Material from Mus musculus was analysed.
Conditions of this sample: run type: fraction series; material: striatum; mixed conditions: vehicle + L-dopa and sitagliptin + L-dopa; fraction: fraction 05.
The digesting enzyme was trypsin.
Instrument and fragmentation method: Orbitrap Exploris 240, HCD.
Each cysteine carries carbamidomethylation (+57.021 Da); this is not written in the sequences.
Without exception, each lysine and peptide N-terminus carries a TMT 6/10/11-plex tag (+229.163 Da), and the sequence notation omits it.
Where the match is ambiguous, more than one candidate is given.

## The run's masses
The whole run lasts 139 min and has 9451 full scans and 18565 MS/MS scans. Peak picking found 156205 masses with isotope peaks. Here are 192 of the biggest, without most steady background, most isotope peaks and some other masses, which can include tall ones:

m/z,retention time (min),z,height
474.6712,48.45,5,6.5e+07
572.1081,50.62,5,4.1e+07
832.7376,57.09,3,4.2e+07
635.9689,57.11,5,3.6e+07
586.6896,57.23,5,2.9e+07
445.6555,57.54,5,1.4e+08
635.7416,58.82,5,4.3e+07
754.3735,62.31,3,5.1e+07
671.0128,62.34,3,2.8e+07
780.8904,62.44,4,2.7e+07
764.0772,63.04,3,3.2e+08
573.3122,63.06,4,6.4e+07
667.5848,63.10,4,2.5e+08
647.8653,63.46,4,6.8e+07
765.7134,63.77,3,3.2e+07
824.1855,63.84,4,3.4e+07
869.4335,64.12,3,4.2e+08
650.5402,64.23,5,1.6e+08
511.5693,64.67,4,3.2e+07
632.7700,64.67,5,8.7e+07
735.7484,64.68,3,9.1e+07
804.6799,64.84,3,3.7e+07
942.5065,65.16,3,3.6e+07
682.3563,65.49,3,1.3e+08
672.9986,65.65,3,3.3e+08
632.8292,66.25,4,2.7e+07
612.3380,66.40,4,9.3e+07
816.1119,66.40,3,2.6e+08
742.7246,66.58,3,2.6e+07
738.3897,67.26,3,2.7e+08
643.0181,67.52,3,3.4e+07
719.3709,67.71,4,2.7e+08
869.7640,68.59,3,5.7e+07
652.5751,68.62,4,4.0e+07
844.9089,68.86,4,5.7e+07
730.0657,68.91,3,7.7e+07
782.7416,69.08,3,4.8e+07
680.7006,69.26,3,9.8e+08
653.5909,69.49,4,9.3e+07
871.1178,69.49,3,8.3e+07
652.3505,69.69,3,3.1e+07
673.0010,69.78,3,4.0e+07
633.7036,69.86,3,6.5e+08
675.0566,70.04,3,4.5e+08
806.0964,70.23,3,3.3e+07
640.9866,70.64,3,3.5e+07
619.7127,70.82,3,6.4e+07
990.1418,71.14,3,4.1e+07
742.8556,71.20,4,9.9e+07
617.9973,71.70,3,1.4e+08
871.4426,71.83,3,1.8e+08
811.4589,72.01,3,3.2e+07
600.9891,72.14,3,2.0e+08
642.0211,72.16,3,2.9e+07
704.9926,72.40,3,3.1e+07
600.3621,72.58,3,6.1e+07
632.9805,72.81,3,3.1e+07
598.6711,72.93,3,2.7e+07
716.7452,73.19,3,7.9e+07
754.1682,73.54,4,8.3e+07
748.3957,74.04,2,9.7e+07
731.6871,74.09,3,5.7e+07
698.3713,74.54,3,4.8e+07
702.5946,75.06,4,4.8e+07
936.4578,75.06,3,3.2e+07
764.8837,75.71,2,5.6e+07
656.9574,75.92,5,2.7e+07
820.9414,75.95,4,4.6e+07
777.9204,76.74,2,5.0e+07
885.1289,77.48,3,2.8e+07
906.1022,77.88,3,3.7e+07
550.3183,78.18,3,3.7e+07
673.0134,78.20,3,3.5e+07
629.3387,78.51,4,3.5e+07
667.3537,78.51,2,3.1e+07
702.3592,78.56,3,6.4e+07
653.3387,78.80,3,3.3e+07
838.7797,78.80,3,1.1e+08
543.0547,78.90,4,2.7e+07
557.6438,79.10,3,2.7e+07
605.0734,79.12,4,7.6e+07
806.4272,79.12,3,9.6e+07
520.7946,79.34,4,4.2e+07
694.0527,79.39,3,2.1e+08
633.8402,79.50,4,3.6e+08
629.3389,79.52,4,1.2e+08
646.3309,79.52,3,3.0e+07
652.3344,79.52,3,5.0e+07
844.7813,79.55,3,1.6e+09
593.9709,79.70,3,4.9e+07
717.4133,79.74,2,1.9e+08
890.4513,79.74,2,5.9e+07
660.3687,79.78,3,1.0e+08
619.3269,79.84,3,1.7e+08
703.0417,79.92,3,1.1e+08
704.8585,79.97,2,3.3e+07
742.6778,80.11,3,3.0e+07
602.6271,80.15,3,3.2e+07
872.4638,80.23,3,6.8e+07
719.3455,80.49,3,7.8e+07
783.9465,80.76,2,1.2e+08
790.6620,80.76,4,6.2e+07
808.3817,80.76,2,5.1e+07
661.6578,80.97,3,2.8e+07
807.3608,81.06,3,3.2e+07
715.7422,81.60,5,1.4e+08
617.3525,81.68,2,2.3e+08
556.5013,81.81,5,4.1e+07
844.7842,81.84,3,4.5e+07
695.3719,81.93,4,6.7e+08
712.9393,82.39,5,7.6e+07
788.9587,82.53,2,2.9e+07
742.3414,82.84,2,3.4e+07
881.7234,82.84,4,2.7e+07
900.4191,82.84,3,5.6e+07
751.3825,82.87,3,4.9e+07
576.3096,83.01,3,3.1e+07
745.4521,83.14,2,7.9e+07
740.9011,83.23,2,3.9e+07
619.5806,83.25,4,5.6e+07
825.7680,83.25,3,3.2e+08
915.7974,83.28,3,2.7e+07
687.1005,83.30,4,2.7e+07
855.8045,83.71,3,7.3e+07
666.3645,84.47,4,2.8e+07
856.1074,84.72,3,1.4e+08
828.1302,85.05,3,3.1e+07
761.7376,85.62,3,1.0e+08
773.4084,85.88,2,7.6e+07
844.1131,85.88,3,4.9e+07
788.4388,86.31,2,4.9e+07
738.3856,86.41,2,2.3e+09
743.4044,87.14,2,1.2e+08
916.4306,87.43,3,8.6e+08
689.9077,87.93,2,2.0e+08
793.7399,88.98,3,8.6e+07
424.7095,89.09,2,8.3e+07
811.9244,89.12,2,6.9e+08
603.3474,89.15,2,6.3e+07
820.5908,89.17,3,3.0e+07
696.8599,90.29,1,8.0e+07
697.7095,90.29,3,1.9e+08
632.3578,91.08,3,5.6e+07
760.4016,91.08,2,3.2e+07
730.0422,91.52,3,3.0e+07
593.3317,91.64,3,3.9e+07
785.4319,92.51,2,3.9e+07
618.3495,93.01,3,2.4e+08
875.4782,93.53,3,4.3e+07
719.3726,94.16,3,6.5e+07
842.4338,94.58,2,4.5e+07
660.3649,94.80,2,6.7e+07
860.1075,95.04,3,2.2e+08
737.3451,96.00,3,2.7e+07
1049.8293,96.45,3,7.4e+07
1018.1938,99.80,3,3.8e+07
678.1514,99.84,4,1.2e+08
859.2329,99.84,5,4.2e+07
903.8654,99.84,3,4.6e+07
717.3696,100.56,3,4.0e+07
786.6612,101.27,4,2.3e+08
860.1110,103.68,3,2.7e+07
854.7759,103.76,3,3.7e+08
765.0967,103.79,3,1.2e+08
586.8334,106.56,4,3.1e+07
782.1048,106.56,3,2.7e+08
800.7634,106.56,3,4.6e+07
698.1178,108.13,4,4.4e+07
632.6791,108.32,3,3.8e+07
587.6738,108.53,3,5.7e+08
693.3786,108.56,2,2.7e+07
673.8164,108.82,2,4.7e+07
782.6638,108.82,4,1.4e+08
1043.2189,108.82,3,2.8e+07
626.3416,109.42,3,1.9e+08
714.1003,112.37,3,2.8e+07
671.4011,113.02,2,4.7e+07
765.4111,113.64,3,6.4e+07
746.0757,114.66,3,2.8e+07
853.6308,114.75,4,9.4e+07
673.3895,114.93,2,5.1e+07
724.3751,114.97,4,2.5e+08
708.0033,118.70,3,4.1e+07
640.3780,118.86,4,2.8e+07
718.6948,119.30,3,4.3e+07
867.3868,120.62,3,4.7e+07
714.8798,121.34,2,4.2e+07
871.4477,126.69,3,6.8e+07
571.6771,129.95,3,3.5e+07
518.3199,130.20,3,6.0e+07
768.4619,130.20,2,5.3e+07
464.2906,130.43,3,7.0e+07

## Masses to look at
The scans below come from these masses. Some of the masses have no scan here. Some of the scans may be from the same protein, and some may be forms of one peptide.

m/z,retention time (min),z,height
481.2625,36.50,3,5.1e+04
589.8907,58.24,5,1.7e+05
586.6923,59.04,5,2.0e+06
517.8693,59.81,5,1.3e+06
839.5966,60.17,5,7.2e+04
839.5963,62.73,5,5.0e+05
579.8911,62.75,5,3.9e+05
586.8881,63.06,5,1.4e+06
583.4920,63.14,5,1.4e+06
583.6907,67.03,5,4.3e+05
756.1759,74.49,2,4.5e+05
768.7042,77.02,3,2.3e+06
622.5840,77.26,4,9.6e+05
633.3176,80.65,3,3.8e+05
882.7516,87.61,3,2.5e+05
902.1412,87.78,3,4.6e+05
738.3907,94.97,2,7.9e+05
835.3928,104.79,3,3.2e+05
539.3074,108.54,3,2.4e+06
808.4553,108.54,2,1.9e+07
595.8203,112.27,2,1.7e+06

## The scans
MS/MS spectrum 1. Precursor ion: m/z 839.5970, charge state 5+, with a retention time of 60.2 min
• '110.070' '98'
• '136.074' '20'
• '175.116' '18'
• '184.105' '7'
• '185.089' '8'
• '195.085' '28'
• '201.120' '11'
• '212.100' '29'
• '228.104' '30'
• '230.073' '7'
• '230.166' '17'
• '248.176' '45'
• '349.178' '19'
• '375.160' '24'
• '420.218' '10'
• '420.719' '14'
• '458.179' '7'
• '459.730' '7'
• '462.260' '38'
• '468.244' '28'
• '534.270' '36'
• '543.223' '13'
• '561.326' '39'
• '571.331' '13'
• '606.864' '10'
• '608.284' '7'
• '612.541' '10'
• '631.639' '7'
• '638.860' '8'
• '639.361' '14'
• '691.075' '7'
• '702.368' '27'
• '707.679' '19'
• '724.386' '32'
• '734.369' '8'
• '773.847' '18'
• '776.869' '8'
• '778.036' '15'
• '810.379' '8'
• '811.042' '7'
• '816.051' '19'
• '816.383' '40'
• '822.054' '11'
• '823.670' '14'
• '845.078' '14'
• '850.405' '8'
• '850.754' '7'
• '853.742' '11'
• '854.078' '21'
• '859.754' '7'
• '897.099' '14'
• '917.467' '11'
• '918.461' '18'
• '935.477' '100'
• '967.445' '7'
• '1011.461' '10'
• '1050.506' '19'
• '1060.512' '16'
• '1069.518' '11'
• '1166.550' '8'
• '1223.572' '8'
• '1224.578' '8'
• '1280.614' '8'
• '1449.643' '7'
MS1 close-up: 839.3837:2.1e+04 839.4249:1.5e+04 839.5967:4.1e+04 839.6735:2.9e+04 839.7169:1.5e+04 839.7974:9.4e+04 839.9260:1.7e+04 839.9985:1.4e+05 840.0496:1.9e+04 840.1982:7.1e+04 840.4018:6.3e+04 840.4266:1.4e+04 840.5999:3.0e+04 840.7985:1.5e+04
Potential peptides:
1) HGGYQPS(-18.01)DEHKTDLNPDNLQGGDDLDPNYVLSSR: speculative
2) HGGYQPSDEHKT(-18.01)DLNPDNLQGGDDLDPNYVLSSR: speculative
3) HGGYQPSD(-18.01)EHKTDLNPDNLQGGDDLDPNYVLSSR: speculative
4) HGGYQPSDEHKTD(-18.01)LNPDNLQGGDDLDPNYVLSSR: speculative
Same sequence; the site is what is uncertain.
Interpreted peaks (best match):
935.477	y8+
110.070	imm H
816.383	b18+++ 13C
561.326	y5+
462.260	y4+
724.386	y6+
212.100	internal NP
468.244	y8++
375.160	internal PNY
854.078	b19+++ 13C
136.074	imm Y
349.178	y3+
1050.506	y9+
816.051	b18+++
918.461	y8-NH3+
175.116	y1+
230.166	tag ion
1060.512	b15++
778.036	b17+++
853.742	b19+++
201.120	internal LS
917.467	y8-H2O+
1166.550	b17++
1223.572	b18++
230.073	internal DN
184.105	internal NP-CO
459.730	y8-NH3++
631.639	b13+++

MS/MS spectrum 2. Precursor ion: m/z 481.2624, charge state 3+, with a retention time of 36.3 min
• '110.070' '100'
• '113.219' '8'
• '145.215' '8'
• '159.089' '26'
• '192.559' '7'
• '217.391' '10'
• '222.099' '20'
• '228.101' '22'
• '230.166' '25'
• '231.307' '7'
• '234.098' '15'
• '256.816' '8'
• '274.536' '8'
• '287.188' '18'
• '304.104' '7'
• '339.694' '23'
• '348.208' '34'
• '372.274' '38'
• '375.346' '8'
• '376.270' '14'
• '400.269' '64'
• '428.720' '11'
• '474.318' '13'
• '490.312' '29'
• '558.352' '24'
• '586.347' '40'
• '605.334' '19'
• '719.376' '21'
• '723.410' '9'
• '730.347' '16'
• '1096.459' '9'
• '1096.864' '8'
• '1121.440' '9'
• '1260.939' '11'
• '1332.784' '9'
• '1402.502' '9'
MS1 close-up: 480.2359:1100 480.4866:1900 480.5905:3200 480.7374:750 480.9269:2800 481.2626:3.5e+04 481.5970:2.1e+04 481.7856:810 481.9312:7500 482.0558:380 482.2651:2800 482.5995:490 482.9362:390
Potential peptides:
1) GIWHNDNK: firm
Interpreted peaks:
110.070	imm H
400.269	b2+
586.347	b3+
372.274	a2+
490.312	y2+
159.089	imm W
230.166	tag ion
558.352	a3+
719.376	y4+
605.334	y3+
287.188	b1+
376.270	y1+
428.720	y5++
723.410	b4+

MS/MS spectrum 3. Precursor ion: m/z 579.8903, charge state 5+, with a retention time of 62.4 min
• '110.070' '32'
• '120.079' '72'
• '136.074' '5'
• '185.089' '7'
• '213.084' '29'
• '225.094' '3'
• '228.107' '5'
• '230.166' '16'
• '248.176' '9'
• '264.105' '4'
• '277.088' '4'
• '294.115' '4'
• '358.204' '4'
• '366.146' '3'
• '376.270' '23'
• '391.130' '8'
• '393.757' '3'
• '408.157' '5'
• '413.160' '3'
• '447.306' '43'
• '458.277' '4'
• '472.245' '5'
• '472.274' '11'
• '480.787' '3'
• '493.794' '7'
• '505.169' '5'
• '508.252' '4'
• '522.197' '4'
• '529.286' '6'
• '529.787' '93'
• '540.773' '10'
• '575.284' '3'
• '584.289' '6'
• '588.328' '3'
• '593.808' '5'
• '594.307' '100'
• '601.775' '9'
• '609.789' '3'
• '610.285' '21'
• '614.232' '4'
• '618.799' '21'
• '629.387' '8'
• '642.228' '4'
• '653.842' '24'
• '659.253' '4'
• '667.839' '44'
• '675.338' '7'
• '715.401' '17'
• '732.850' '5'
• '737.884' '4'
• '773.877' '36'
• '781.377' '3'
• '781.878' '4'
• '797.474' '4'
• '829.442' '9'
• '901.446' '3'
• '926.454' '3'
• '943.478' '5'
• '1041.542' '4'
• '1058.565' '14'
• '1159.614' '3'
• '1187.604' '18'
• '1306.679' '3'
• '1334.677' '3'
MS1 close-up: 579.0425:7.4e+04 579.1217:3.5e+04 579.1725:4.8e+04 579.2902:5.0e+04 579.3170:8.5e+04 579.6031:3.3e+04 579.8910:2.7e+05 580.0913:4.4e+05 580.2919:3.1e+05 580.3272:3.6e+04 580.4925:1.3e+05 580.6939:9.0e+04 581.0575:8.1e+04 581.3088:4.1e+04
Potential peptides:
1) LRFPAEDEFPDLS(-18.01)SHNNHMAK: tentative
2) LRFPAEDEFPDLSS(-18.01)HNNHMAK: tentative
Same sequence; the site is what is uncertain.
Interpreted peaks (best match):
594.307	b8++
529.787	b7++
120.079	imm F
667.839	b9++
447.306	y2+
773.877	b11++
110.070	imm H
213.084	internal PD
376.270	y1+
610.285	y9-NH3++
618.799	y9++
1187.604	b8+
715.401	y4+
230.166	tag ion
1058.565	b7+
472.274	b6++
540.773	y7++
829.442	y5+
629.387	b3-NH3+
675.338	y10++
185.089	internal PD-CO
584.289	y8++
943.478	y6+
732.850	y11++
472.245	y6++
408.157	internal S(-18.01)SHN
797.474	b5-NH3+
781.878	y12++ 13C
294.115	internal S(-18.01)SH
358.204	y4++
1041.542	b7-NH3+
1306.679	a9+
366.146	internal HNN
225.094	internal SH
575.284	y8-H2O++
1159.614	a8+
609.789	y9-H2O++
926.454	y6-NH3+
413.160	internal PAED
781.377	y12++
1334.677	b9+

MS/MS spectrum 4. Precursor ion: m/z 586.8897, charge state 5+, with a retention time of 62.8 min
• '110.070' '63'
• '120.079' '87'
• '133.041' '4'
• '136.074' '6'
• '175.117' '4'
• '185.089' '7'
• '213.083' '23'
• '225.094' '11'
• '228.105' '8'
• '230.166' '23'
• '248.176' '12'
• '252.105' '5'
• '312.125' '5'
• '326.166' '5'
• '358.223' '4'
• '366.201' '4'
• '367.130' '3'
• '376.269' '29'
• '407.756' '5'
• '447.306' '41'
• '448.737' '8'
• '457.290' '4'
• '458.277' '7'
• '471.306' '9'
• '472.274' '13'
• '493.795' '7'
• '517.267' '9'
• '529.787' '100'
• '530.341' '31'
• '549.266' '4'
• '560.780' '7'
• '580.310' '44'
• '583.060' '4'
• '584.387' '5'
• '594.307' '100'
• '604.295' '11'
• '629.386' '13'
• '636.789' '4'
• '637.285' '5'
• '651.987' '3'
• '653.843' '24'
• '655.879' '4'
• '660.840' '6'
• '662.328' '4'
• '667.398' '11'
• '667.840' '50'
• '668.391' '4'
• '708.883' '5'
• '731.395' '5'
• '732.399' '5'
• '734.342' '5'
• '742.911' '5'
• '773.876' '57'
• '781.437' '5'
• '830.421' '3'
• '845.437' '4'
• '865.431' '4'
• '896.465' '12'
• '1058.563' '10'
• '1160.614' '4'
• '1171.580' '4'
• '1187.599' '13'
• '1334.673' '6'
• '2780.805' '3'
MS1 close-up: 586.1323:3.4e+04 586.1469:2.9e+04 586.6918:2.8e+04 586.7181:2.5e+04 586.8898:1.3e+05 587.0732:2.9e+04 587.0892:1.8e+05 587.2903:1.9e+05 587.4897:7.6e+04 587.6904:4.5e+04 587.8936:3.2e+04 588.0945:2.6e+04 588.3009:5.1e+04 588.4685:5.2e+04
Potential peptides:
1) LRFPAEDEFPDLSSHN(+0.98)NHM(+15.99)AK: fair
2) LRFPAEDEFPDLSSHNNHM(+15.99)AK selected as M+1: speculative
The extra dalton could be deamidation or an isotope peak.
Interpreted peaks (best match):
529.787	b7++
594.307	b8++
120.079	imm F
110.070	imm H
773.876	b11++
667.840	b9++
447.306	y2+
530.341	y3-CH4SO+
376.269	y1+
213.083	internal PD
230.166	tag ion
1187.599	b8+
629.386	b3-NH3+
472.274	b6++
896.465	y6-CH4SO+
667.398	y4-CH4SO+
225.094	internal SH
1058.563	b7+
517.267	y7-CH4SO++
185.089	internal PD-CO
1334.673	b9+
252.105	internal NH
312.125	internal SSH
731.395	y4+
781.437	y5-CH4SO+
326.166	internal PDL
637.285	internal PDLSSH
407.756	b5++
366.201	y4++
845.437	y5+
549.266	y7++
830.421	b12++
367.130	internal HN(+0.98)N

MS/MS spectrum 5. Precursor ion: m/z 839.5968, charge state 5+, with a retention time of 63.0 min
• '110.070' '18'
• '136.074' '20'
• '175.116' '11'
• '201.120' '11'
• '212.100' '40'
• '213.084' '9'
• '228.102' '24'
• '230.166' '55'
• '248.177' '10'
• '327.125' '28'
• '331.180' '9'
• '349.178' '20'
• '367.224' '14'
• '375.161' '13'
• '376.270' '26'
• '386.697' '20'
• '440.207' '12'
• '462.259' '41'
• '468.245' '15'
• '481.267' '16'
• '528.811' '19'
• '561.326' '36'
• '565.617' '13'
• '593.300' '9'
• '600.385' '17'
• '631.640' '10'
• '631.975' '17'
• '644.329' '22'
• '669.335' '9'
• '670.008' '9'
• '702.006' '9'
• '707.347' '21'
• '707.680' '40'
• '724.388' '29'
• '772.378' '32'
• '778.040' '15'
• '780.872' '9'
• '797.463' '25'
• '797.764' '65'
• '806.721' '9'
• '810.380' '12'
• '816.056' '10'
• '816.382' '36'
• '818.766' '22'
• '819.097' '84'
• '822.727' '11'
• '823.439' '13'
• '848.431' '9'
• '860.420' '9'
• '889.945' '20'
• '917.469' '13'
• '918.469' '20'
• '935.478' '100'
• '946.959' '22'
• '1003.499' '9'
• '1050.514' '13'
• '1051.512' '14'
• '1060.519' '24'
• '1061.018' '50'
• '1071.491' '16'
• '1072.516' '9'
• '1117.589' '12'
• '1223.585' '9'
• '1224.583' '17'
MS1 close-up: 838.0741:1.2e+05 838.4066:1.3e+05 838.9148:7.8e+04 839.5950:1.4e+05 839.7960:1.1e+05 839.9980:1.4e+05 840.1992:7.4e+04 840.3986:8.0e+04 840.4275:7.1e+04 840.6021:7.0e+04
Potential peptides:
1) HGGYQPSDEHKT(-18.01)DLNPDNLQGGDDLDPNYVLSSR: tentative
2) HGGYQPSDEHKTD(-18.01)LNPDNLQGGDDLDPNYVLSSR: speculative
3) HGGYQPSDE(-18.01)HKTDLNPDNLQGGDDLDPNYVLSSR: speculative
Same sequence; the site is what is uncertain.
Interpreted peaks (best match):
935.478	y8+
230.166	tag ion
1061.018	b15++ 13C
462.259	y4+
212.100	internal NP
707.680	b15+++ 13C
561.326	y5+
772.378	b5+
724.388	y6+
327.125	internal NPD
1060.519	b15++
644.329	b4+
946.959	b13++
707.347	b15+++
136.074	imm Y
349.178	y3+
386.697	b5++
110.070	imm H
631.975	b13+++ 13C
481.267	b3+
1071.491	b8+
778.040	b17+++
468.245	y8++
1051.512	b15-H2O++
367.224	b1+
375.161	internal PNY
1050.514	y9+
917.469	y8-H2O+
565.617	b11+++
440.207	internal DLNP
175.116	y1+
201.120	internal LS
631.640	b13+++
816.056	b18+++
669.335	b14+++
593.300	b12+++
1223.585	b18++
1003.499	b14++
213.084	internal PD

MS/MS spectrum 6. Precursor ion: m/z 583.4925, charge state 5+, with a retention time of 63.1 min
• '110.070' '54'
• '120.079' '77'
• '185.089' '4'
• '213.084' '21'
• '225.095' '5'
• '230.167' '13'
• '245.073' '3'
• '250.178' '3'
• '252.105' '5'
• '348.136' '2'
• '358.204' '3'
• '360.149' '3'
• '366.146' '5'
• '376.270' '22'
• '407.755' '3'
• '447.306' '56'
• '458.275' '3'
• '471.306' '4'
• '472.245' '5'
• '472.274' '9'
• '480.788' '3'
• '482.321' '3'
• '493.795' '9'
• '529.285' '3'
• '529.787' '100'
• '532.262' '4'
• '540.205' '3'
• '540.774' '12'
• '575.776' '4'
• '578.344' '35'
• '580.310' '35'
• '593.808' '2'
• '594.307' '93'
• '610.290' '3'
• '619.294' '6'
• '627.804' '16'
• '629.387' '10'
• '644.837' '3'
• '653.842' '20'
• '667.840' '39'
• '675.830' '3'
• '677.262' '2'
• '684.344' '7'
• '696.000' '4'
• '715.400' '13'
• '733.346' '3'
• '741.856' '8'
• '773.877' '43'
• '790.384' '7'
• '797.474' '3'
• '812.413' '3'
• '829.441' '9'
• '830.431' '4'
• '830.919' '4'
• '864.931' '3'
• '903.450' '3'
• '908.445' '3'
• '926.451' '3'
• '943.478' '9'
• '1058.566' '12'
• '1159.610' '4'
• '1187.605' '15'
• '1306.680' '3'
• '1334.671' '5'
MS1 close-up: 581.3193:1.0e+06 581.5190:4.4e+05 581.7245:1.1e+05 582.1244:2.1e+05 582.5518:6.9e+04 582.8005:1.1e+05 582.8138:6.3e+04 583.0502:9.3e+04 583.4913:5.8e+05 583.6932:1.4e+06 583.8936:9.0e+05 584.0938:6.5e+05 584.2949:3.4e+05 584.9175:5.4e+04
Potential peptides:
1) LRFPAEDEFPDLSSHNNHMAK: firm
Interpreted peaks:
529.787	b7++
594.307	b8++
120.079	imm F
447.306	y2+
110.070	imm H
773.877	b11++
667.840	b9++
578.344	y3+
376.270	y1+
213.084	internal PD
627.804	y9++
1187.605	b8+
715.400	y4+
230.167	tag ion
540.774	y7++
1058.566	b7+
629.387	b3-NH3+
829.441	y5+
472.274	b6++
943.478	y6+
741.856	y11++
684.344	y10++
790.384	y12++
619.294	y14+++
1334.671	b9+
252.105	internal HN
366.146	internal HNN
472.245	y6++
225.095	internal SH
1159.610	a8+
185.089	internal PD-CO
532.262	y7-NH3++
575.776	y8-NH3++
407.755	b5++
1306.680	a9+
733.346	y11-NH3++
908.445	b14-H2O++
864.931	b13-H2O++
797.474	b5-NH3+
812.413	y5-NH3+
675.830	y10-NH3++
250.178	b2++
245.073	internal ED
482.321	b2-NH3+
926.451	y6-NH3+
360.149	internal FPD
358.204	y4++

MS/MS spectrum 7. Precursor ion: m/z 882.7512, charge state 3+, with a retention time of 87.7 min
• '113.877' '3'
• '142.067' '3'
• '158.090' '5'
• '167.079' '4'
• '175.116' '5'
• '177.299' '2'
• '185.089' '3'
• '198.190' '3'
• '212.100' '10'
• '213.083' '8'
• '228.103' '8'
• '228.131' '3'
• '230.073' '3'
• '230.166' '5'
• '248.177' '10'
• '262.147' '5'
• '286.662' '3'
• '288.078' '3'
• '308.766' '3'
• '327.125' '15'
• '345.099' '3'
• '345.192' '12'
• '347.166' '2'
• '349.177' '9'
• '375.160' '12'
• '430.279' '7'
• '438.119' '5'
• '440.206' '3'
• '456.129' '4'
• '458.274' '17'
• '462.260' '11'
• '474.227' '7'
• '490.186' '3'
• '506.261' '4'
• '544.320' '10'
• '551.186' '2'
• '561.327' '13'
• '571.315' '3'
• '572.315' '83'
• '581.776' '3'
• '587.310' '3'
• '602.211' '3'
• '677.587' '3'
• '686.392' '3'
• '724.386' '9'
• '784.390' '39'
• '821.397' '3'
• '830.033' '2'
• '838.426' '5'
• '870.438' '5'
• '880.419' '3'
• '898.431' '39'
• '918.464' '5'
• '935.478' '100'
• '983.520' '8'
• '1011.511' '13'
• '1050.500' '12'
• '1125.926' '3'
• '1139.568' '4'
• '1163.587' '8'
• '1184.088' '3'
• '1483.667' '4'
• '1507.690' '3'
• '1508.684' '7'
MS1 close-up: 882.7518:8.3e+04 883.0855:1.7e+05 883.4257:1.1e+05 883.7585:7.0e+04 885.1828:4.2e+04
Potential peptides:
1) DLNPDNLQGGDDLDPNYVLSSR: firm
Interpreted peaks:
935.478	y8+
572.315	b3+
898.431	b6+
784.390	b5+
458.274	b2+
327.125	internal NPD
561.327	y5+
1011.511	b7+
345.192	b1+
375.160	internal PNY
1050.500	y9+
462.260	y4+
544.320	a3+
212.100	internal NP
349.177	y3+
724.386	y6+
1163.587	y10+
983.520	a7+
213.083	internal PD
430.279	a2+
474.227	internal PNYV
175.116	y1+
870.438	a6+
838.426	y7+
230.166	tag ion
262.147	y2+
158.090	y1-NH3+
1139.568	b8+
1483.667	b12+
185.089	internal PD-CO
440.206	internal LNPD
490.186	internal DPNY
288.078	internal GDD
1507.690	y14+
821.397	y7-NH3+
230.073	internal DN
587.310	internal PNYVL
345.099	internal GGDD
880.419	b6-H2O+
228.131	internal LN

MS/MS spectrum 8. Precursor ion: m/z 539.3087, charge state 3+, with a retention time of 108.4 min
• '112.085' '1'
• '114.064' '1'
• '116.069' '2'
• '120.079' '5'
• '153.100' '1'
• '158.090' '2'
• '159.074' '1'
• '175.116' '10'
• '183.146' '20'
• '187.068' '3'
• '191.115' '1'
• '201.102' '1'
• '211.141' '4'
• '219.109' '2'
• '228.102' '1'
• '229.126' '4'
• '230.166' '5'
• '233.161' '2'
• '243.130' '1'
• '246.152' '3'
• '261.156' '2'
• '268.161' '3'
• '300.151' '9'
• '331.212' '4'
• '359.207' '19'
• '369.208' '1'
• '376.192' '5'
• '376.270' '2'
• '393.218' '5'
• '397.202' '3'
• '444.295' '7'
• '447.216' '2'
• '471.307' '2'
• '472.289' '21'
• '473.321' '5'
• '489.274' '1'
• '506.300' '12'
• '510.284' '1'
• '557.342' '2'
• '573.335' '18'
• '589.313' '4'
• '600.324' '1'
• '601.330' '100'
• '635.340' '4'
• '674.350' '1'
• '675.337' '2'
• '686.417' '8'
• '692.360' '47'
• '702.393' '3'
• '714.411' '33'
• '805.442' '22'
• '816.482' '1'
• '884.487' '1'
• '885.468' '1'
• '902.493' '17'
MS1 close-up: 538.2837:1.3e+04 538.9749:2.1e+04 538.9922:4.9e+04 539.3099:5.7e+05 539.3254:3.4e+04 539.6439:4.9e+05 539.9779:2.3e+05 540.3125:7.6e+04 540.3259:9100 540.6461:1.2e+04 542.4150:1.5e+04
Potential peptides:
1) EIEIPLGELFAR: firm
Interpreted peaks:
601.330	b3+
692.360	y6+
714.411	b4+
805.442	y7+
472.289	b2+
183.146	internal IP-CO
359.207	b1+
573.335	a3+
902.493	y8+
506.300	y4+
175.116	y1+
300.151	internal LGE
686.417	a4+
444.295	a2+
393.218	y3+
376.192	y3-NH3+
120.079	imm F
230.166	tag ion
211.141	internal IP
635.340	y5+
331.212	a1+
229.126	y2-NH3+
397.202	internal PLGE
268.161	internal PLG
246.152	y2+
187.068	internal GE
158.090	y1-NH3+
219.109	internal FA
233.161	internal LF-CO
261.156	internal LF
675.337	y6-NH3+
447.216	internal GELF
884.487	y8-H2O+
674.350	y6-H2O+
489.274	y4-NH3+
191.115	internal FA-CO
243.130	internal IE
112.085	imm R-NH3
885.468	y8-NH3+
159.074	internal GE-CO
510.284	internal PLGEL

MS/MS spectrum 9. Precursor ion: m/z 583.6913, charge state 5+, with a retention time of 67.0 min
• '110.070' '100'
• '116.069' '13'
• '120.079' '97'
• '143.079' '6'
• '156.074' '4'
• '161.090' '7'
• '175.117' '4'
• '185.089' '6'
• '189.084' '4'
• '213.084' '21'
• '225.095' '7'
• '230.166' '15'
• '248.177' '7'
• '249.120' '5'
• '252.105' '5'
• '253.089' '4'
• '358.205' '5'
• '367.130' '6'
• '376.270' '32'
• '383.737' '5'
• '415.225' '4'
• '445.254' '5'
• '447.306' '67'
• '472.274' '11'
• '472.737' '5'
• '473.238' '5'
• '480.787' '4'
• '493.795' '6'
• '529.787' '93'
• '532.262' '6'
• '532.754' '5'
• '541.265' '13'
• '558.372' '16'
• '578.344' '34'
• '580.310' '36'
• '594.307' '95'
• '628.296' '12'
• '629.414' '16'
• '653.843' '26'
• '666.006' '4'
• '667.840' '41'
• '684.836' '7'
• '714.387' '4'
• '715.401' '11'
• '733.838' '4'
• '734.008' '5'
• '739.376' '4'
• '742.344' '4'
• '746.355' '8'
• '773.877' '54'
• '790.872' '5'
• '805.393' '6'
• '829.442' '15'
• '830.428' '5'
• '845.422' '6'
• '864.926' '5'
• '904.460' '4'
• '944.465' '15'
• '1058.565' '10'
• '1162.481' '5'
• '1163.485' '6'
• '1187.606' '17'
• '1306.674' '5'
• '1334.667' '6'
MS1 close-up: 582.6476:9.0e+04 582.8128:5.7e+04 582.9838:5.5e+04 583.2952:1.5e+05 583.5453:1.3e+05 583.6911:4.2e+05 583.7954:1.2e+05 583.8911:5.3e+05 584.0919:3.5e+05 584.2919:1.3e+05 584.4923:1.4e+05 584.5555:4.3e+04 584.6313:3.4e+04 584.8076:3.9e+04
Compared with scan 6, this peptide measures about 0.99 Da heavier. The peaks in common include that scan's b9++, b11++, y1+, y2+, y3+, y4+, y4++ and y5+. Moved by the same mass, divided by the ion's charge: that scan's y6+ to 944.465, y6++ to 472.737, y7++ to 541.265, y9++ to 628.296, y10++ to 684.836.
Potential peptides:
1) LRFPAEDEFPDLSSHN(+0.98)NHMAK: good
Interpreted peaks:
110.070	imm H
120.079	imm F
594.307	b8++
529.787	b7++
447.306	y2+
773.877	b11++
667.840	b9++
578.344	y3+
376.270	y1+
213.084	internal PD
1187.606	b8+
829.442	y5+
230.166	tag ion
944.465	y6+
541.265	y7++
628.296	y9++
715.401	y4+
472.274	b6++
1058.565	b7+
225.095	internal SH
684.836	y10++
185.089	internal PD-CO
367.130	internal HN(+0.98)N
1334.667	b9+
358.205	y4++
252.105	internal NH
473.238	y6++ 13C
790.872	y12++
1306.674	a9+
734.008	b17+++
472.737	y6++
532.754	y7-NH3++
864.926	b13-H2O++
742.344	y11++
733.838	y11-NH3++
253.089	internal HN(+0.98)
415.225	y5++

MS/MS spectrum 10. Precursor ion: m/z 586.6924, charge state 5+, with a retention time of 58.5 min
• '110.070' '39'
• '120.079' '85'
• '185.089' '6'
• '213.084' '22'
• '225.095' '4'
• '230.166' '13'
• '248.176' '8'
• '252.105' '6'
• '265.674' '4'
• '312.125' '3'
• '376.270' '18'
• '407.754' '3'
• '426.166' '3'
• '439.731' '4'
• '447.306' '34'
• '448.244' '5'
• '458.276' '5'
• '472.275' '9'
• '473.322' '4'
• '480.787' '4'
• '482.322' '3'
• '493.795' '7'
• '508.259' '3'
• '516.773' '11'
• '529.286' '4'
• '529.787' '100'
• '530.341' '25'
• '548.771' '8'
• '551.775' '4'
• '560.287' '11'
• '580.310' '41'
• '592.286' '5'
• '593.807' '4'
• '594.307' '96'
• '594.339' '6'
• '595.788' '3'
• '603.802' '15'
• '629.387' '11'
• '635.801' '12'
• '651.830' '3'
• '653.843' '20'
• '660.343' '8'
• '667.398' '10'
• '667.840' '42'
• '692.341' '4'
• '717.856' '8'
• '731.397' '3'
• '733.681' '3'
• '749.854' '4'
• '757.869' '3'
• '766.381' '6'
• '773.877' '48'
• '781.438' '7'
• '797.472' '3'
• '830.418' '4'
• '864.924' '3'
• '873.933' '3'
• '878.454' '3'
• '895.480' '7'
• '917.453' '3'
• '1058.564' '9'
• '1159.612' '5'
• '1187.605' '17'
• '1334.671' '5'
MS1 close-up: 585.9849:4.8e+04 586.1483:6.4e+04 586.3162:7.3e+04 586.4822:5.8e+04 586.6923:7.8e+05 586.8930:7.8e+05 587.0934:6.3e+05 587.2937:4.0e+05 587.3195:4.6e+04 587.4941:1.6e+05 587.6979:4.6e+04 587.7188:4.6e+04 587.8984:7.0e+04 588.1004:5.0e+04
Compared with scan 6, this peptide measures about 16.00 Da heavier. Shared peaks include scan 6's b7++, b8+, b8++, b9+, b9++, b11++, y1+ and y2+. Moved by the same mass, divided by the ion's charge: scan 6's y3+ to 594.339, y4+ to 731.397, y7++ to 548.771, y9++ to 635.801, y10++ to 692.341.
Potential peptides:
1) LRFPAEDEFPDLSSHNNHM(+15.99)AK: firm
Interpreted peaks:
529.787	b7++
594.307	b8++
120.079	imm F
773.877	b11++
667.840	b9++
110.070	imm H
447.306	y2+
530.341	y3-CH4SO+
213.084	internal PD
376.270	y1+
1187.605	b8+
603.802	y9-CH4SO++
230.166	tag ion
635.801	y9++
560.287	y8-CH4SO++
629.387	b3-NH3+
516.773	y7-CH4SO++
667.398	y4-CH4SO+
1058.564	b7+
472.275	b6++
660.343	y10-CH4SO++
717.856	y11-CH4SO++
548.771	y7++
895.480	y6-CH4SO+
781.438	y5-CH4SO+
185.089	internal PD-CO
252.105	internal HN
594.339	y3+
1159.612	a8+
592.286	y8++
1334.671	b9+
749.854	y11++
225.095	internal SH
830.418	b12++
692.341	y10++
407.754	b5++
797.472	b5-NH3+
312.125	internal SSH
864.924	b13-H2O++
482.322	b2-NH3+
731.397	y4+
426.166	internal SSHN
733.681	b17+++
917.453	b14++
873.933	b13++

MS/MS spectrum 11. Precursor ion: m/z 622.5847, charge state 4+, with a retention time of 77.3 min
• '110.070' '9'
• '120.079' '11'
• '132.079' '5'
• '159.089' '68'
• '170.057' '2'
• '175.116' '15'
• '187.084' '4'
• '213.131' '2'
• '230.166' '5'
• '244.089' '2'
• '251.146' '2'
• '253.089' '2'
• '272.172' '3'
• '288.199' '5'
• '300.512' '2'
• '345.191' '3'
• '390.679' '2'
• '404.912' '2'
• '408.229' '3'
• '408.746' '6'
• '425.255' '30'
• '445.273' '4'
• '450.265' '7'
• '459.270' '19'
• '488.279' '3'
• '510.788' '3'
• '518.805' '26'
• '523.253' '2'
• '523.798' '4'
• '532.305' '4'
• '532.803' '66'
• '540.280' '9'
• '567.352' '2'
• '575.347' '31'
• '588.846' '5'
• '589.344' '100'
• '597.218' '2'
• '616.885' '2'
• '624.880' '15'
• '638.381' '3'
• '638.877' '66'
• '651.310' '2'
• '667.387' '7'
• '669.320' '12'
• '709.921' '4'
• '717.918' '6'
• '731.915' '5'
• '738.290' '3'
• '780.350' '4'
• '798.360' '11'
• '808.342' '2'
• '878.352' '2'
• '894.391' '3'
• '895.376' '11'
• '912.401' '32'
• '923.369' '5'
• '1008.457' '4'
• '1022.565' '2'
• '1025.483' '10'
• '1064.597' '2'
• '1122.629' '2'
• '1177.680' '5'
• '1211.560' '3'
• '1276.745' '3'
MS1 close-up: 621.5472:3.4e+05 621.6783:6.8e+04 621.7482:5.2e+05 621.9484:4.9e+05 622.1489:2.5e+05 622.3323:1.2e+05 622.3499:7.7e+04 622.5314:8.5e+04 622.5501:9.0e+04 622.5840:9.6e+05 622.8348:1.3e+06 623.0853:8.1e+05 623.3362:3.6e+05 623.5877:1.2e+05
Potential peptides:
1) DNKTFLVWINEEDHLR: firm
Interpreted peaks:
589.344	b6++
159.089	imm W
638.877	b7++
532.803	b5++
912.401	y7+
425.255	y3+
459.270	b4++
175.116	y1+
669.320	y5+
120.079	imm F
895.376	y7-NH3+
798.360	y6+
1025.483	y8+
110.070	imm H
540.280	y4+
450.265	b4-H2O++
408.746	b3++
731.915	b8++
230.166	tag ion
1177.680	b6+
288.199	y2+
780.350	y6-H2O+
523.798	b5-H2O++
1008.457	y8-NH3+
1211.560	y9+
408.229	y3-NH3+
345.191	b1+
1276.745	b7+
894.391	y7-H2O+
251.146	internal HL
1064.597	b5+
253.089	internal DH
651.310	y5-H2O+
523.253	y4-NH3+
390.679	y6-H2O++
244.089	internal NE
213.131	y3++

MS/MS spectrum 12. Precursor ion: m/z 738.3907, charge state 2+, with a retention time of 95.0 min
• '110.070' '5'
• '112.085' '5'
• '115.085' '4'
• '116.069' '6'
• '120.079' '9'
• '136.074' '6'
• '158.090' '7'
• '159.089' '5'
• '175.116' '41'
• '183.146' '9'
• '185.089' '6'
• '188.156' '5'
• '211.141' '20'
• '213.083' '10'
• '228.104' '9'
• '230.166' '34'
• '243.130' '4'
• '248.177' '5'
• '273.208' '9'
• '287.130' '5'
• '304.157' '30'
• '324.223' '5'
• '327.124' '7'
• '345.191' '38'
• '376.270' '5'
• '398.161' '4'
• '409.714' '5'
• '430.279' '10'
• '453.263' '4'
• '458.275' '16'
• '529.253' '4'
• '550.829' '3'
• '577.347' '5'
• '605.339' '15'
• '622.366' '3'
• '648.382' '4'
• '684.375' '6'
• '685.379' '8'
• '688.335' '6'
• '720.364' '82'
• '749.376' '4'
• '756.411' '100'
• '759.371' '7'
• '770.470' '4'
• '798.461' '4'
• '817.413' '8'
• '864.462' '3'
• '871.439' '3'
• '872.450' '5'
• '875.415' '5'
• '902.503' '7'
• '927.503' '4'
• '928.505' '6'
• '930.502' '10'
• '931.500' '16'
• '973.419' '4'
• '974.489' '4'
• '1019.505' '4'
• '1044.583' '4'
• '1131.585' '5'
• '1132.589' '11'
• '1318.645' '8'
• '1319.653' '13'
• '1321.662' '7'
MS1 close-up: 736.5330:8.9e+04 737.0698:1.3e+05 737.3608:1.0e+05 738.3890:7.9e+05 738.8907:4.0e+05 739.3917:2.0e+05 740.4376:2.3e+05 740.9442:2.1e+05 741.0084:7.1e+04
Potential peptides:
1) DLFDPIIEER: firm
Interpreted peaks:
756.411	y6+
720.364	b4+
175.116	y1+
345.191	b1+
230.166	tag ion
304.157	y2+
211.141	internal PI
458.275	b2+
605.339	b3+
930.502	b6+
213.083	internal DP
430.279	a2+
120.079	imm F
183.146	internal PI-CO
817.413	b5+
158.090	y1-NH3+
902.503	a6+
185.089	internal DP-CO
577.347	a3+
1131.585	y9+
324.223	internal PII
112.085	imm R-NH3
287.130	y2-NH3+
243.130	internal IE
529.253	y4-NH3+
453.263	internal PIIE
871.439	y7+

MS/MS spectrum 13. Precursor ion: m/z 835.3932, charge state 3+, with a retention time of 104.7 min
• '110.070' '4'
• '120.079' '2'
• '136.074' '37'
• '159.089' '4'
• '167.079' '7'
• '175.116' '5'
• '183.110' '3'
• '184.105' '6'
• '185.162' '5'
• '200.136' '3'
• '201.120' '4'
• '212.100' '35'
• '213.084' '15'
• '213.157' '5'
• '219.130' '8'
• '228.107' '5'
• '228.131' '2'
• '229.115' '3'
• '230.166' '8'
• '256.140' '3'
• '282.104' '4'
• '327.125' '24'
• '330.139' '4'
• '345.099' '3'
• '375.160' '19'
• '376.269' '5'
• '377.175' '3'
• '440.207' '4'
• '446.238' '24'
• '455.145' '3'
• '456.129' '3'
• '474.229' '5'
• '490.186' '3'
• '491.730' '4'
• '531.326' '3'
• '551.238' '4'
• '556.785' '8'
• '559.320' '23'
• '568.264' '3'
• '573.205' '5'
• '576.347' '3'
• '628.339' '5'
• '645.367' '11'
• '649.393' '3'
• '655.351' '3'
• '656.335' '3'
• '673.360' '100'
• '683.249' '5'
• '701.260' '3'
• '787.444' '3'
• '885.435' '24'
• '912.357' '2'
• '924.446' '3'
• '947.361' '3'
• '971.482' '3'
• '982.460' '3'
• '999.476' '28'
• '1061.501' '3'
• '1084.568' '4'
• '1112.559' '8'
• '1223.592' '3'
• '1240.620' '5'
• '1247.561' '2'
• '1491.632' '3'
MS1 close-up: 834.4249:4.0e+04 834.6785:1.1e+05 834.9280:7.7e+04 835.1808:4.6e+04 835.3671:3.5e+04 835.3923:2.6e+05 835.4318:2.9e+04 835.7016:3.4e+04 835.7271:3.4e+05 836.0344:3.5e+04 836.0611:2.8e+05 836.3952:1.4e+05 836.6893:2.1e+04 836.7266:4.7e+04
Potential peptides:
1) TDLNPDNLQGGDDLDPNYVLS: good
Interpreted peaks:
673.360	b4+
136.074	imm Y
212.100	internal NP
999.476	b7+
446.238	b2+
885.435	b6+
327.125	internal NPD
559.320	b3+
375.160	internal PNY
213.084	internal PD
645.367	a4+
230.166	tag ion
219.130	y2+
1112.559	b8+
184.105	internal NP-CO
474.229	internal PNYV
185.162	internal VL-CO
1240.620	b9+
213.157	internal VL
201.120	y2-H2O+
1084.568	a8+
440.207	internal DLNP
656.335	b4-NH3+
982.460	b7-NH3+
971.482	a7+
490.186	internal DPNY
568.264	internal PDNLQ
377.175	internal NYV
1223.592	b9-NH3+
229.115	internal DL
531.326	a3+
345.099	internal GGDD
655.351	b4-H2O+
200.136	internal LN-CO
228.131	internal LN

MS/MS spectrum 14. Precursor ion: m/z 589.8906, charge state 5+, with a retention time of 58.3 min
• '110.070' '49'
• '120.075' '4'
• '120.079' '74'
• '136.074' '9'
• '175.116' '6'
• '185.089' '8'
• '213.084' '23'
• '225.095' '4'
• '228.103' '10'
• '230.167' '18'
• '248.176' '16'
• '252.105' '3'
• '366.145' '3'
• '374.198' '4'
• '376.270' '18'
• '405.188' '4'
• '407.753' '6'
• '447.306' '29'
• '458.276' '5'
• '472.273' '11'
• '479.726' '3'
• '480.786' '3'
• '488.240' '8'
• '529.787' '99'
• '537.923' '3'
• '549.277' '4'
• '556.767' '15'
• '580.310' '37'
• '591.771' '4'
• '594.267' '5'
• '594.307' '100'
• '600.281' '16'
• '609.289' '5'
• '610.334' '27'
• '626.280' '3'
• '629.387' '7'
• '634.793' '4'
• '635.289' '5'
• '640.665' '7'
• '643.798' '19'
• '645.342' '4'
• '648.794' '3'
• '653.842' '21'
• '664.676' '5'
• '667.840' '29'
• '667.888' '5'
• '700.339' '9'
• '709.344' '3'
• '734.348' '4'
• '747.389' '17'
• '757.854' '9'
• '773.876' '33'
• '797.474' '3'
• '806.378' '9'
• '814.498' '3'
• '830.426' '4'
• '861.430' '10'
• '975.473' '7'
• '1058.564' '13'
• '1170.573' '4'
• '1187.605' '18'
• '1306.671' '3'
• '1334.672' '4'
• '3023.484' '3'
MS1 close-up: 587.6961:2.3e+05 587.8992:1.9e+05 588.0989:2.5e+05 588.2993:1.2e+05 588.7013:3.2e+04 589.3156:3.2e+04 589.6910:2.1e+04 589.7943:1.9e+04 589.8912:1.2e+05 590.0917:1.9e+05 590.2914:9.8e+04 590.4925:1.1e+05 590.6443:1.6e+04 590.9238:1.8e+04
Compared with scan 6, the neutral mass is about 31.99 Da heavier. Shared peaks include scan 6's b7++, b8+, b8++, b9+, b9++, b11++, y1+ and y2+. Shifted by that mass, divided by the ion's charge: that scan's y3+ to 610.334, y4+ to 747.389, y4++ to 374.198, y5+ to 861.430, y6+ to 975.473.
Potential peptides:
1) LRFPAEDEFPDLSSHNNHM(+31.99)AK: good
Interpreted peaks:
594.307	b8++
529.787	b7++
120.079	imm F
110.070	imm H
773.876	b11++
667.840	b9++
447.306	y2+
610.334	y3+
213.084	internal PD
643.798	y9++
1187.605	b8+
230.167	tag ion
376.270	y1+
747.389	y4+
600.281	y8++
556.767	y7++
1058.564	b7+
472.273	b6++
861.430	y5+
700.339	y10++
757.854	y11++
806.378	y12++
185.089	internal PD-CO
488.240	y6++
975.473	y6+
629.387	b3-NH3+
407.753	b5++
635.289	y9-NH3++
591.771	y8-NH3++
374.198	y4++
1334.672	b9+
225.095	internal SH
634.793	y9-H2O++
1170.573	b8-NH3+
830.426	b12++
479.726	y6-NH3++
537.923	y12+++
366.145	internal HNN
797.474	b5-NH3+
814.498	b5+
1306.671	a9+
252.105	internal HN

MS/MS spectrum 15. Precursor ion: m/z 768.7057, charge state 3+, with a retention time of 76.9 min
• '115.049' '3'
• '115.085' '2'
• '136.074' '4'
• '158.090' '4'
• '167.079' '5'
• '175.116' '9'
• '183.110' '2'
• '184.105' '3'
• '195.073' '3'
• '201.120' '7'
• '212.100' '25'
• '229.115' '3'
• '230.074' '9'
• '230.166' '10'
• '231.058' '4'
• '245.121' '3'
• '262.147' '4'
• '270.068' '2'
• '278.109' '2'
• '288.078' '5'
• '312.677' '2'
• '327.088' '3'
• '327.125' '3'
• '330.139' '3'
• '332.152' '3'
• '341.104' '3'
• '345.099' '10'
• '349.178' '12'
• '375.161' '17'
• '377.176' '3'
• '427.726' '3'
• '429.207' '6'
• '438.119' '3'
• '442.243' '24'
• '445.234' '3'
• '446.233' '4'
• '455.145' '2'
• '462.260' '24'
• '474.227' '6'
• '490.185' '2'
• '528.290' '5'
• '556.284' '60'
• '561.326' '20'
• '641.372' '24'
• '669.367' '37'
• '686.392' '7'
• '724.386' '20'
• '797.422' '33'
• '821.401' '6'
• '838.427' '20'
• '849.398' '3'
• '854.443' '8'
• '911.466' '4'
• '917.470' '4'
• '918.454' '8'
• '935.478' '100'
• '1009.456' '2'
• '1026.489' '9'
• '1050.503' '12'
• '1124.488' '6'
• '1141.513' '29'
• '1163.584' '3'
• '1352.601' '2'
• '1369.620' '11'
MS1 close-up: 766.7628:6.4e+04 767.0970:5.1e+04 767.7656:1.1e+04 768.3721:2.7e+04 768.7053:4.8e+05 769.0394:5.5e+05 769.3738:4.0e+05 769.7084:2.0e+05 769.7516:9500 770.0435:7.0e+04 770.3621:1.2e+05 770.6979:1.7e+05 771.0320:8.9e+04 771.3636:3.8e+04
Compared with scan 7, the neutral mass is about 342.14 Da lighter. Shared peaks include scan 7's y3+, y4+, y5+, y6+, y7+, y8+, y9+ and y10+. Shifted by that mass: that scan's b5+ to 442.243 (b2+ here), b6+ to 556.284 (b3+ here), b7+ to 669.367 (b4+ here), b8+ to 797.422 (b5+ here), b12+ to 1141.513 (b9+ here).
Potential peptides:
1) PDNLQGGDDLDPNYVLSSR: firm
Interpreted peaks:
935.478	y8+
556.284	b3+
669.367	b4+
797.422	b5+
1141.513	b9+
212.100	internal PN
442.243	b2+
462.260	y4+
641.372	a4+
561.326	y5+
724.386	y6+
838.427	y7+
375.161	internal PNY
1050.503	y9+
349.178	y3+
1369.620	b11+
230.166	tag ion
345.099	internal GGDD
230.074	internal DN
175.116	y1+
1026.489	b8+
918.454	y8-NH3+
854.443	b6+
201.120	internal LS
474.227	internal PNYV
821.401	y7-NH3+
1124.488	b9-NH3+
528.290	a3+
288.078	internal GDD
262.147	y2+
158.090	y1-NH3+
231.058	internal DD
917.470	y8-H2O+
911.466	b7+
136.074	imm Y
184.105	internal PN-CO
332.152	y3-NH3+
327.125	internal DPN
115.049	internal GG
445.234	y4-NH3+
377.176	internal NYV
229.115	internal DL
1163.584	y10+
245.121	y2-NH3+
490.185	internal DPNY
278.109	internal NY
183.110	internal LS-H2O
1352.601	b11-NH3+
1009.456	b8-NH3+

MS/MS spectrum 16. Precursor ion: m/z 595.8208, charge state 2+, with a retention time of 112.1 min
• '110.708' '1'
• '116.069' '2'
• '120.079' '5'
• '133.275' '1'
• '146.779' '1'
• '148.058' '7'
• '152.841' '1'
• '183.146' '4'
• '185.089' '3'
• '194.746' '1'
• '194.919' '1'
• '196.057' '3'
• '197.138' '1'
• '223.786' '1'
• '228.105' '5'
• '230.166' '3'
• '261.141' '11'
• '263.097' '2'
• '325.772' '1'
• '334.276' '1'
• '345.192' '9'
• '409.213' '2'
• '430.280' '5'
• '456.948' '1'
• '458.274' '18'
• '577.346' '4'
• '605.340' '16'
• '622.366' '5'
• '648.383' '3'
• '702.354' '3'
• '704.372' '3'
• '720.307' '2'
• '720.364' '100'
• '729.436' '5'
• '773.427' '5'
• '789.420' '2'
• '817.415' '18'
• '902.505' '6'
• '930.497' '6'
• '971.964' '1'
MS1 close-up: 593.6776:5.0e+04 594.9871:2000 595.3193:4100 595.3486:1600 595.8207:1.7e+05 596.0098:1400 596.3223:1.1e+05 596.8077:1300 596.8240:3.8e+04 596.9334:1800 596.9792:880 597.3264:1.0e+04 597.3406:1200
Compared with scan 12, the neutral mass is about 285.14 Da lighter. The peaks in common include that scan's b1+, b2+, b3+, b4+, b5+ and b6+.
Potential peptides:
1) DLFDPIIE: firm
Interpreted peaks:
720.364	b4+
458.274	b2+
817.415	b5+
605.340	b3+
261.141	y2+
345.192	b1+
148.058	y1+
930.497	b6+
902.505	a6+
430.280	a2+
120.079	imm F
577.346	a3+
702.354	b4-H2O+
230.166	tag ion
263.097	internal FD
789.420	a5+

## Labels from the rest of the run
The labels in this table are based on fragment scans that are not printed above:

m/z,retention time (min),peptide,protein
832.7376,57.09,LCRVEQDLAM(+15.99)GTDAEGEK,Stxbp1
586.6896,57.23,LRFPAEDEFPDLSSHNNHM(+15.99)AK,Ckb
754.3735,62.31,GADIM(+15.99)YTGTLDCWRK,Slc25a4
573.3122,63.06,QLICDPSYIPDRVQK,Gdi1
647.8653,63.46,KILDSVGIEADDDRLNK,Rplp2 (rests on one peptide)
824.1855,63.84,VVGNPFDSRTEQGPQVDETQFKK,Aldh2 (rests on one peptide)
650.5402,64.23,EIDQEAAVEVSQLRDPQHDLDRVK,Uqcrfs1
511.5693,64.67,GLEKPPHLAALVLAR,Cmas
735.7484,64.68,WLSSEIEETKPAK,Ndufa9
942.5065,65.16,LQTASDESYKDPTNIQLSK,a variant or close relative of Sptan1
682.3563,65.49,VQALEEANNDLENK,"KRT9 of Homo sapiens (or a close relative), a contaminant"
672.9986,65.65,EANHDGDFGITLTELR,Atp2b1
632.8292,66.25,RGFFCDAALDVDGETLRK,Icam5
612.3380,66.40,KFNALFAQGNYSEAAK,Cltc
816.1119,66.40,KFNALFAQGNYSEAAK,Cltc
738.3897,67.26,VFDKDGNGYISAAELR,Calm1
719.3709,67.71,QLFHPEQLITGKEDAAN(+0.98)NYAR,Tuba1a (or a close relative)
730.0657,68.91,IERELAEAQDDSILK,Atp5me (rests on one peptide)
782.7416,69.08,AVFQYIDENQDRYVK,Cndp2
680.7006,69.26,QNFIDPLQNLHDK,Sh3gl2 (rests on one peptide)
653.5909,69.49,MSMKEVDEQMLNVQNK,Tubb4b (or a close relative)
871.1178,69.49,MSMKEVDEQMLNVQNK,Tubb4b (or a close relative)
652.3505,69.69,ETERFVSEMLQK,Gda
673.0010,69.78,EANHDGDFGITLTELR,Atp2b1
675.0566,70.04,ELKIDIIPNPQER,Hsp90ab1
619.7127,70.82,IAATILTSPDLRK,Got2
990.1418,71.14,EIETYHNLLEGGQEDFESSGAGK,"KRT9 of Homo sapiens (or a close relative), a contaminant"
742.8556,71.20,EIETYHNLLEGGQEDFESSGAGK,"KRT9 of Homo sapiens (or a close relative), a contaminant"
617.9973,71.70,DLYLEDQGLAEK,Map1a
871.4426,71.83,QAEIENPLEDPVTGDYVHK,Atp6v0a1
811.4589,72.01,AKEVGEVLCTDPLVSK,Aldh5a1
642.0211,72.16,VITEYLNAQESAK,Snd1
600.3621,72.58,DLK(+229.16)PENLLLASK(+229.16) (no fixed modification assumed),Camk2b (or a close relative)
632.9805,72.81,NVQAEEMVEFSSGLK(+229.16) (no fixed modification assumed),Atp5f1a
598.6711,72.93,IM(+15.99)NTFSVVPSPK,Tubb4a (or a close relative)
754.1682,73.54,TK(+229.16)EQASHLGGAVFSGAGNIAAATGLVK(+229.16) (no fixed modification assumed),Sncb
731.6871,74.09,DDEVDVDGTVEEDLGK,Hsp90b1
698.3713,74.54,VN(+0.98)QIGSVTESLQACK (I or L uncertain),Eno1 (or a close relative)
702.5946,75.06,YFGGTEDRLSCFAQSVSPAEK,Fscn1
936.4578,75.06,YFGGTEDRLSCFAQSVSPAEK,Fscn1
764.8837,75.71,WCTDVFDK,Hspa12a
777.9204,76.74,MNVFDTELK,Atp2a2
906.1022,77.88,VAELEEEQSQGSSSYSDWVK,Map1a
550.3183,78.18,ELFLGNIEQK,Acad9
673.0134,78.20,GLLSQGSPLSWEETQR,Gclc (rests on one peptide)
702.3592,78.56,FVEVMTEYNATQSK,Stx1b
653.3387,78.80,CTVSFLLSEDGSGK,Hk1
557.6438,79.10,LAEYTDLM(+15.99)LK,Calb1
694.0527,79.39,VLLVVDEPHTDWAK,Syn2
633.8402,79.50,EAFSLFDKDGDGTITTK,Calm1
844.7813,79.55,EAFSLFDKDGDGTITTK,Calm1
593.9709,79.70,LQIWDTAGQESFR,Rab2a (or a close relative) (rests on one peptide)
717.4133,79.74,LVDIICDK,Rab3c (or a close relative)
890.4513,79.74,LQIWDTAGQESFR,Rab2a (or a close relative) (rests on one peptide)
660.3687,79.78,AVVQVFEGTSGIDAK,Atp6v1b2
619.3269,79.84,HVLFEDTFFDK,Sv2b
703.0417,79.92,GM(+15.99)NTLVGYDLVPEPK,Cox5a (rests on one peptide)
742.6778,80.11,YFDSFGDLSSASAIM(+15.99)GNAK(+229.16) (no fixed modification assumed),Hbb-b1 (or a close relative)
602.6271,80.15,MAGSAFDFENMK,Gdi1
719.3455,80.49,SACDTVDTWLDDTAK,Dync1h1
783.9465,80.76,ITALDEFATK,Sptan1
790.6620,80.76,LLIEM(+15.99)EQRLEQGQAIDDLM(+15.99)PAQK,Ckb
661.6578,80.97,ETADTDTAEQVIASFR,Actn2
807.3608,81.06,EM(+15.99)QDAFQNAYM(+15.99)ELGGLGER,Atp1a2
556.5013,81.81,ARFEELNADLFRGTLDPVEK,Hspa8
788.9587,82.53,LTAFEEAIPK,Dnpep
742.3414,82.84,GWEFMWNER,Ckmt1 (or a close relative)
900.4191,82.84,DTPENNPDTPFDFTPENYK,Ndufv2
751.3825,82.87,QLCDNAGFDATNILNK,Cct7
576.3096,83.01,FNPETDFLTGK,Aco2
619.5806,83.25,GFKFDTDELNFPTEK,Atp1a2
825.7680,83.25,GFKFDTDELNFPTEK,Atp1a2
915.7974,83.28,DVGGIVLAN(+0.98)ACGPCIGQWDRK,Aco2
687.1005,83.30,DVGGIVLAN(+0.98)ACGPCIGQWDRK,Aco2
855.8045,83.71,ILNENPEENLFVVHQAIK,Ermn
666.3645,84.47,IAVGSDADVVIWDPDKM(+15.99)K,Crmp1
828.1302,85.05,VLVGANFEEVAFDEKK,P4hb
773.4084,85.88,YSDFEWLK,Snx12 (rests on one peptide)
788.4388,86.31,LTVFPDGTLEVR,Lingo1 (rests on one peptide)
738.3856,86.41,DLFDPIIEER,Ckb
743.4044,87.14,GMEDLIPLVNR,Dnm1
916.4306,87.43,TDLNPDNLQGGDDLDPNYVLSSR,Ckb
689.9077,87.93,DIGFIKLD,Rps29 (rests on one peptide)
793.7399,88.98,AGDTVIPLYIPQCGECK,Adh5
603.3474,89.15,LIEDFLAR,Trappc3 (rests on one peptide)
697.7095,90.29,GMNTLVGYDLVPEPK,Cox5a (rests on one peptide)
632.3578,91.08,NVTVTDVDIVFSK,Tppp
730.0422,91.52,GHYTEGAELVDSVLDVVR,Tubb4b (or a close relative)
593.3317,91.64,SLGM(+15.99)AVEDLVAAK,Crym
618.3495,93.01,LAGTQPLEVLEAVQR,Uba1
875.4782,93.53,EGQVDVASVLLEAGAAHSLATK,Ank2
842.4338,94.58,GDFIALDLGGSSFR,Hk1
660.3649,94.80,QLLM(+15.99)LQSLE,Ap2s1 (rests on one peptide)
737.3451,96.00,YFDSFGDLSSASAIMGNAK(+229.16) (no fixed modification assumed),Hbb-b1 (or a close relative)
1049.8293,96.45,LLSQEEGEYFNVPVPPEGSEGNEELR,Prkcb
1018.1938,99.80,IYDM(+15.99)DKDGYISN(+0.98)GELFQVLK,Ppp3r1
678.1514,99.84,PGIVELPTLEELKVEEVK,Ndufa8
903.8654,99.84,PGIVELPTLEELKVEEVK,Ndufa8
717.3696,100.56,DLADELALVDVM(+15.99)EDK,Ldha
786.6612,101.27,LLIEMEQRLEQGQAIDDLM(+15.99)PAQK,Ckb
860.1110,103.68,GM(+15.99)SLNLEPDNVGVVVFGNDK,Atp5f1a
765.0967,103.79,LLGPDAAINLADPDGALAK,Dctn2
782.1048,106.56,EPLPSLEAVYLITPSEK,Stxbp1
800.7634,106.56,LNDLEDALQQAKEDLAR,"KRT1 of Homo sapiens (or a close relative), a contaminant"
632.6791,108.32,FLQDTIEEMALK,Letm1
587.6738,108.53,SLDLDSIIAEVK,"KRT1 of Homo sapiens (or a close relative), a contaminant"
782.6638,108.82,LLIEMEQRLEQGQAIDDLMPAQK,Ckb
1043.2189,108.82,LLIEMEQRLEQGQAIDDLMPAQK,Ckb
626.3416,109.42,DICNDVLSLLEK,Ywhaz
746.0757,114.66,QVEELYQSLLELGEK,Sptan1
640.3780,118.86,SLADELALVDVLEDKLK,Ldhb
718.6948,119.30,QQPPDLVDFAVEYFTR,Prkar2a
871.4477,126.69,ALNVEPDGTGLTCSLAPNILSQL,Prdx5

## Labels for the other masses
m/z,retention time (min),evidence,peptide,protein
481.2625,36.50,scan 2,GIWHNDNK,Ckb (or a close relative)
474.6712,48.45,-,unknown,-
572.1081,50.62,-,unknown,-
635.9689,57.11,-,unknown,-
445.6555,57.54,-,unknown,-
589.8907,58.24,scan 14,LRFPAEDEFPDLSSHNNHM(+31.99)AK,Ckb
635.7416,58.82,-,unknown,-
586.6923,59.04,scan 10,LRFPAEDEFPDLSSHNNHM(+15.99)AK,Ckb
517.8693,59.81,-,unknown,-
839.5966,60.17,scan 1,HGGYQPS(-18.01)DEHKTDLNPDNLQGGDDLDPNYVLSSR (only a guess),"Ckb, if the peptide is right"
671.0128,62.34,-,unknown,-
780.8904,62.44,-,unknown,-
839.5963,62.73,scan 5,HGGYQPSDEHKT(-18.01)DLNPDNLQGGDDLDPNYVLSSR (site uncertain),Ckb
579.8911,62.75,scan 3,LRFPAEDEFPDLS(-18.01)SHNNHMAK (site uncertain),Ckb
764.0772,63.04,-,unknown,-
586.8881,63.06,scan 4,LRFPAEDEFPDLSSHN(+0.98)NHM(+15.99)AK (uncertain),Ckb
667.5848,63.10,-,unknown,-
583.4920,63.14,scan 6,LRFPAEDEFPDLSSHNNHMAK,Ckb
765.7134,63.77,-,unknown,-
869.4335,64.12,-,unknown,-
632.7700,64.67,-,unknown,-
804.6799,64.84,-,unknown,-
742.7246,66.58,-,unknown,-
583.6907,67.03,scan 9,LRFPAEDEFPDLSSHN(+0.98)NHMAK,Ckb
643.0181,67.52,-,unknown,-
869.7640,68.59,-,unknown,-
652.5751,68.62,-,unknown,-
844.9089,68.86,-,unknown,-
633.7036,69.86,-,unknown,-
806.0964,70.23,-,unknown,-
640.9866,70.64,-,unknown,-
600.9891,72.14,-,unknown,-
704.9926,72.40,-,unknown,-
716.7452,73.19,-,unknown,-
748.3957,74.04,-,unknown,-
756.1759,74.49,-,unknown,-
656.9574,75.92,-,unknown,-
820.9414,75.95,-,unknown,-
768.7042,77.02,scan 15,PDNLQGGDDLDPNYVLSSR,Ckb
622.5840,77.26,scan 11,DNKTFLVWINEEDHLR,Ckb
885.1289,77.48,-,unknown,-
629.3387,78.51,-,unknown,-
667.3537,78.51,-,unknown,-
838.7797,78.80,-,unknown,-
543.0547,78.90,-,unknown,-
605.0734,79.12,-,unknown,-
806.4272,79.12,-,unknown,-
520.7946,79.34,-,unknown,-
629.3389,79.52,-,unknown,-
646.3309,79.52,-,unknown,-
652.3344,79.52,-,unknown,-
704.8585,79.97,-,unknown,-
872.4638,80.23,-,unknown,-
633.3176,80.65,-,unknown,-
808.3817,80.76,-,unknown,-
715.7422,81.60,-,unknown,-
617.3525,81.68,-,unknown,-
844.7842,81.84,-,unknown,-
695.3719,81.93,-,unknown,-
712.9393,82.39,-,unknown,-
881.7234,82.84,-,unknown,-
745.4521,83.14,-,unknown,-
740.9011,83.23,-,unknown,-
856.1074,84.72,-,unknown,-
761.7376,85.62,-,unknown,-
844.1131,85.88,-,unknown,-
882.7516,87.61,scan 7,DLNPDNLQGGDDLDPNYVLSSR,Ckb
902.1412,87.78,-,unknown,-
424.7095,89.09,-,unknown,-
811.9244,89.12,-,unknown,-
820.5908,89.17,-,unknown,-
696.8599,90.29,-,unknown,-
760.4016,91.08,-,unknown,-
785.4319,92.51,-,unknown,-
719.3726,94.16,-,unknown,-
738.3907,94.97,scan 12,DLFDPIIEER,Ckb
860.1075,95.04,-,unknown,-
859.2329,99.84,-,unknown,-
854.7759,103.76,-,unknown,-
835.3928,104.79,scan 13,TDLNPDNLQGGDDLDPNYVLS,Ckb
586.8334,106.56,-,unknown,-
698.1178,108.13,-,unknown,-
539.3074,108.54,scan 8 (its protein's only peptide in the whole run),EIEIPLGELFAR,Fbxo41 (rests on one peptide)
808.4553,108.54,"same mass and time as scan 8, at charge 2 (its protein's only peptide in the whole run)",EIEIPLGELFAR,Fbxo41 (rests on one peptide)
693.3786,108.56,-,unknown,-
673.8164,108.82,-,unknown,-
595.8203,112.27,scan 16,DLFDPIIE,Ckb
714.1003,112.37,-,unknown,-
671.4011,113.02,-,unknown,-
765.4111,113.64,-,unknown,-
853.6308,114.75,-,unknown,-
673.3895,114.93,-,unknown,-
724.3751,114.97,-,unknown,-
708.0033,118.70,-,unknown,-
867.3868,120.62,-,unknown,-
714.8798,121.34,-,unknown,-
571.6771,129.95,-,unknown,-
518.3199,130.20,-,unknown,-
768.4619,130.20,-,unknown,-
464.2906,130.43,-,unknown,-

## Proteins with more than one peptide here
- Scans 2, 3, 4, 5, 6, 7, 9, 10, 11, 12, 13, 14, 15 and 16: 9 peptides of Creatine kinase B-type (Ckb, Q04447). These scans cover residues 12-32, 87-130 and 216-236 of its 381 residues. 1 of the peptides could also come from a close relative. Scan 1 may belong here too.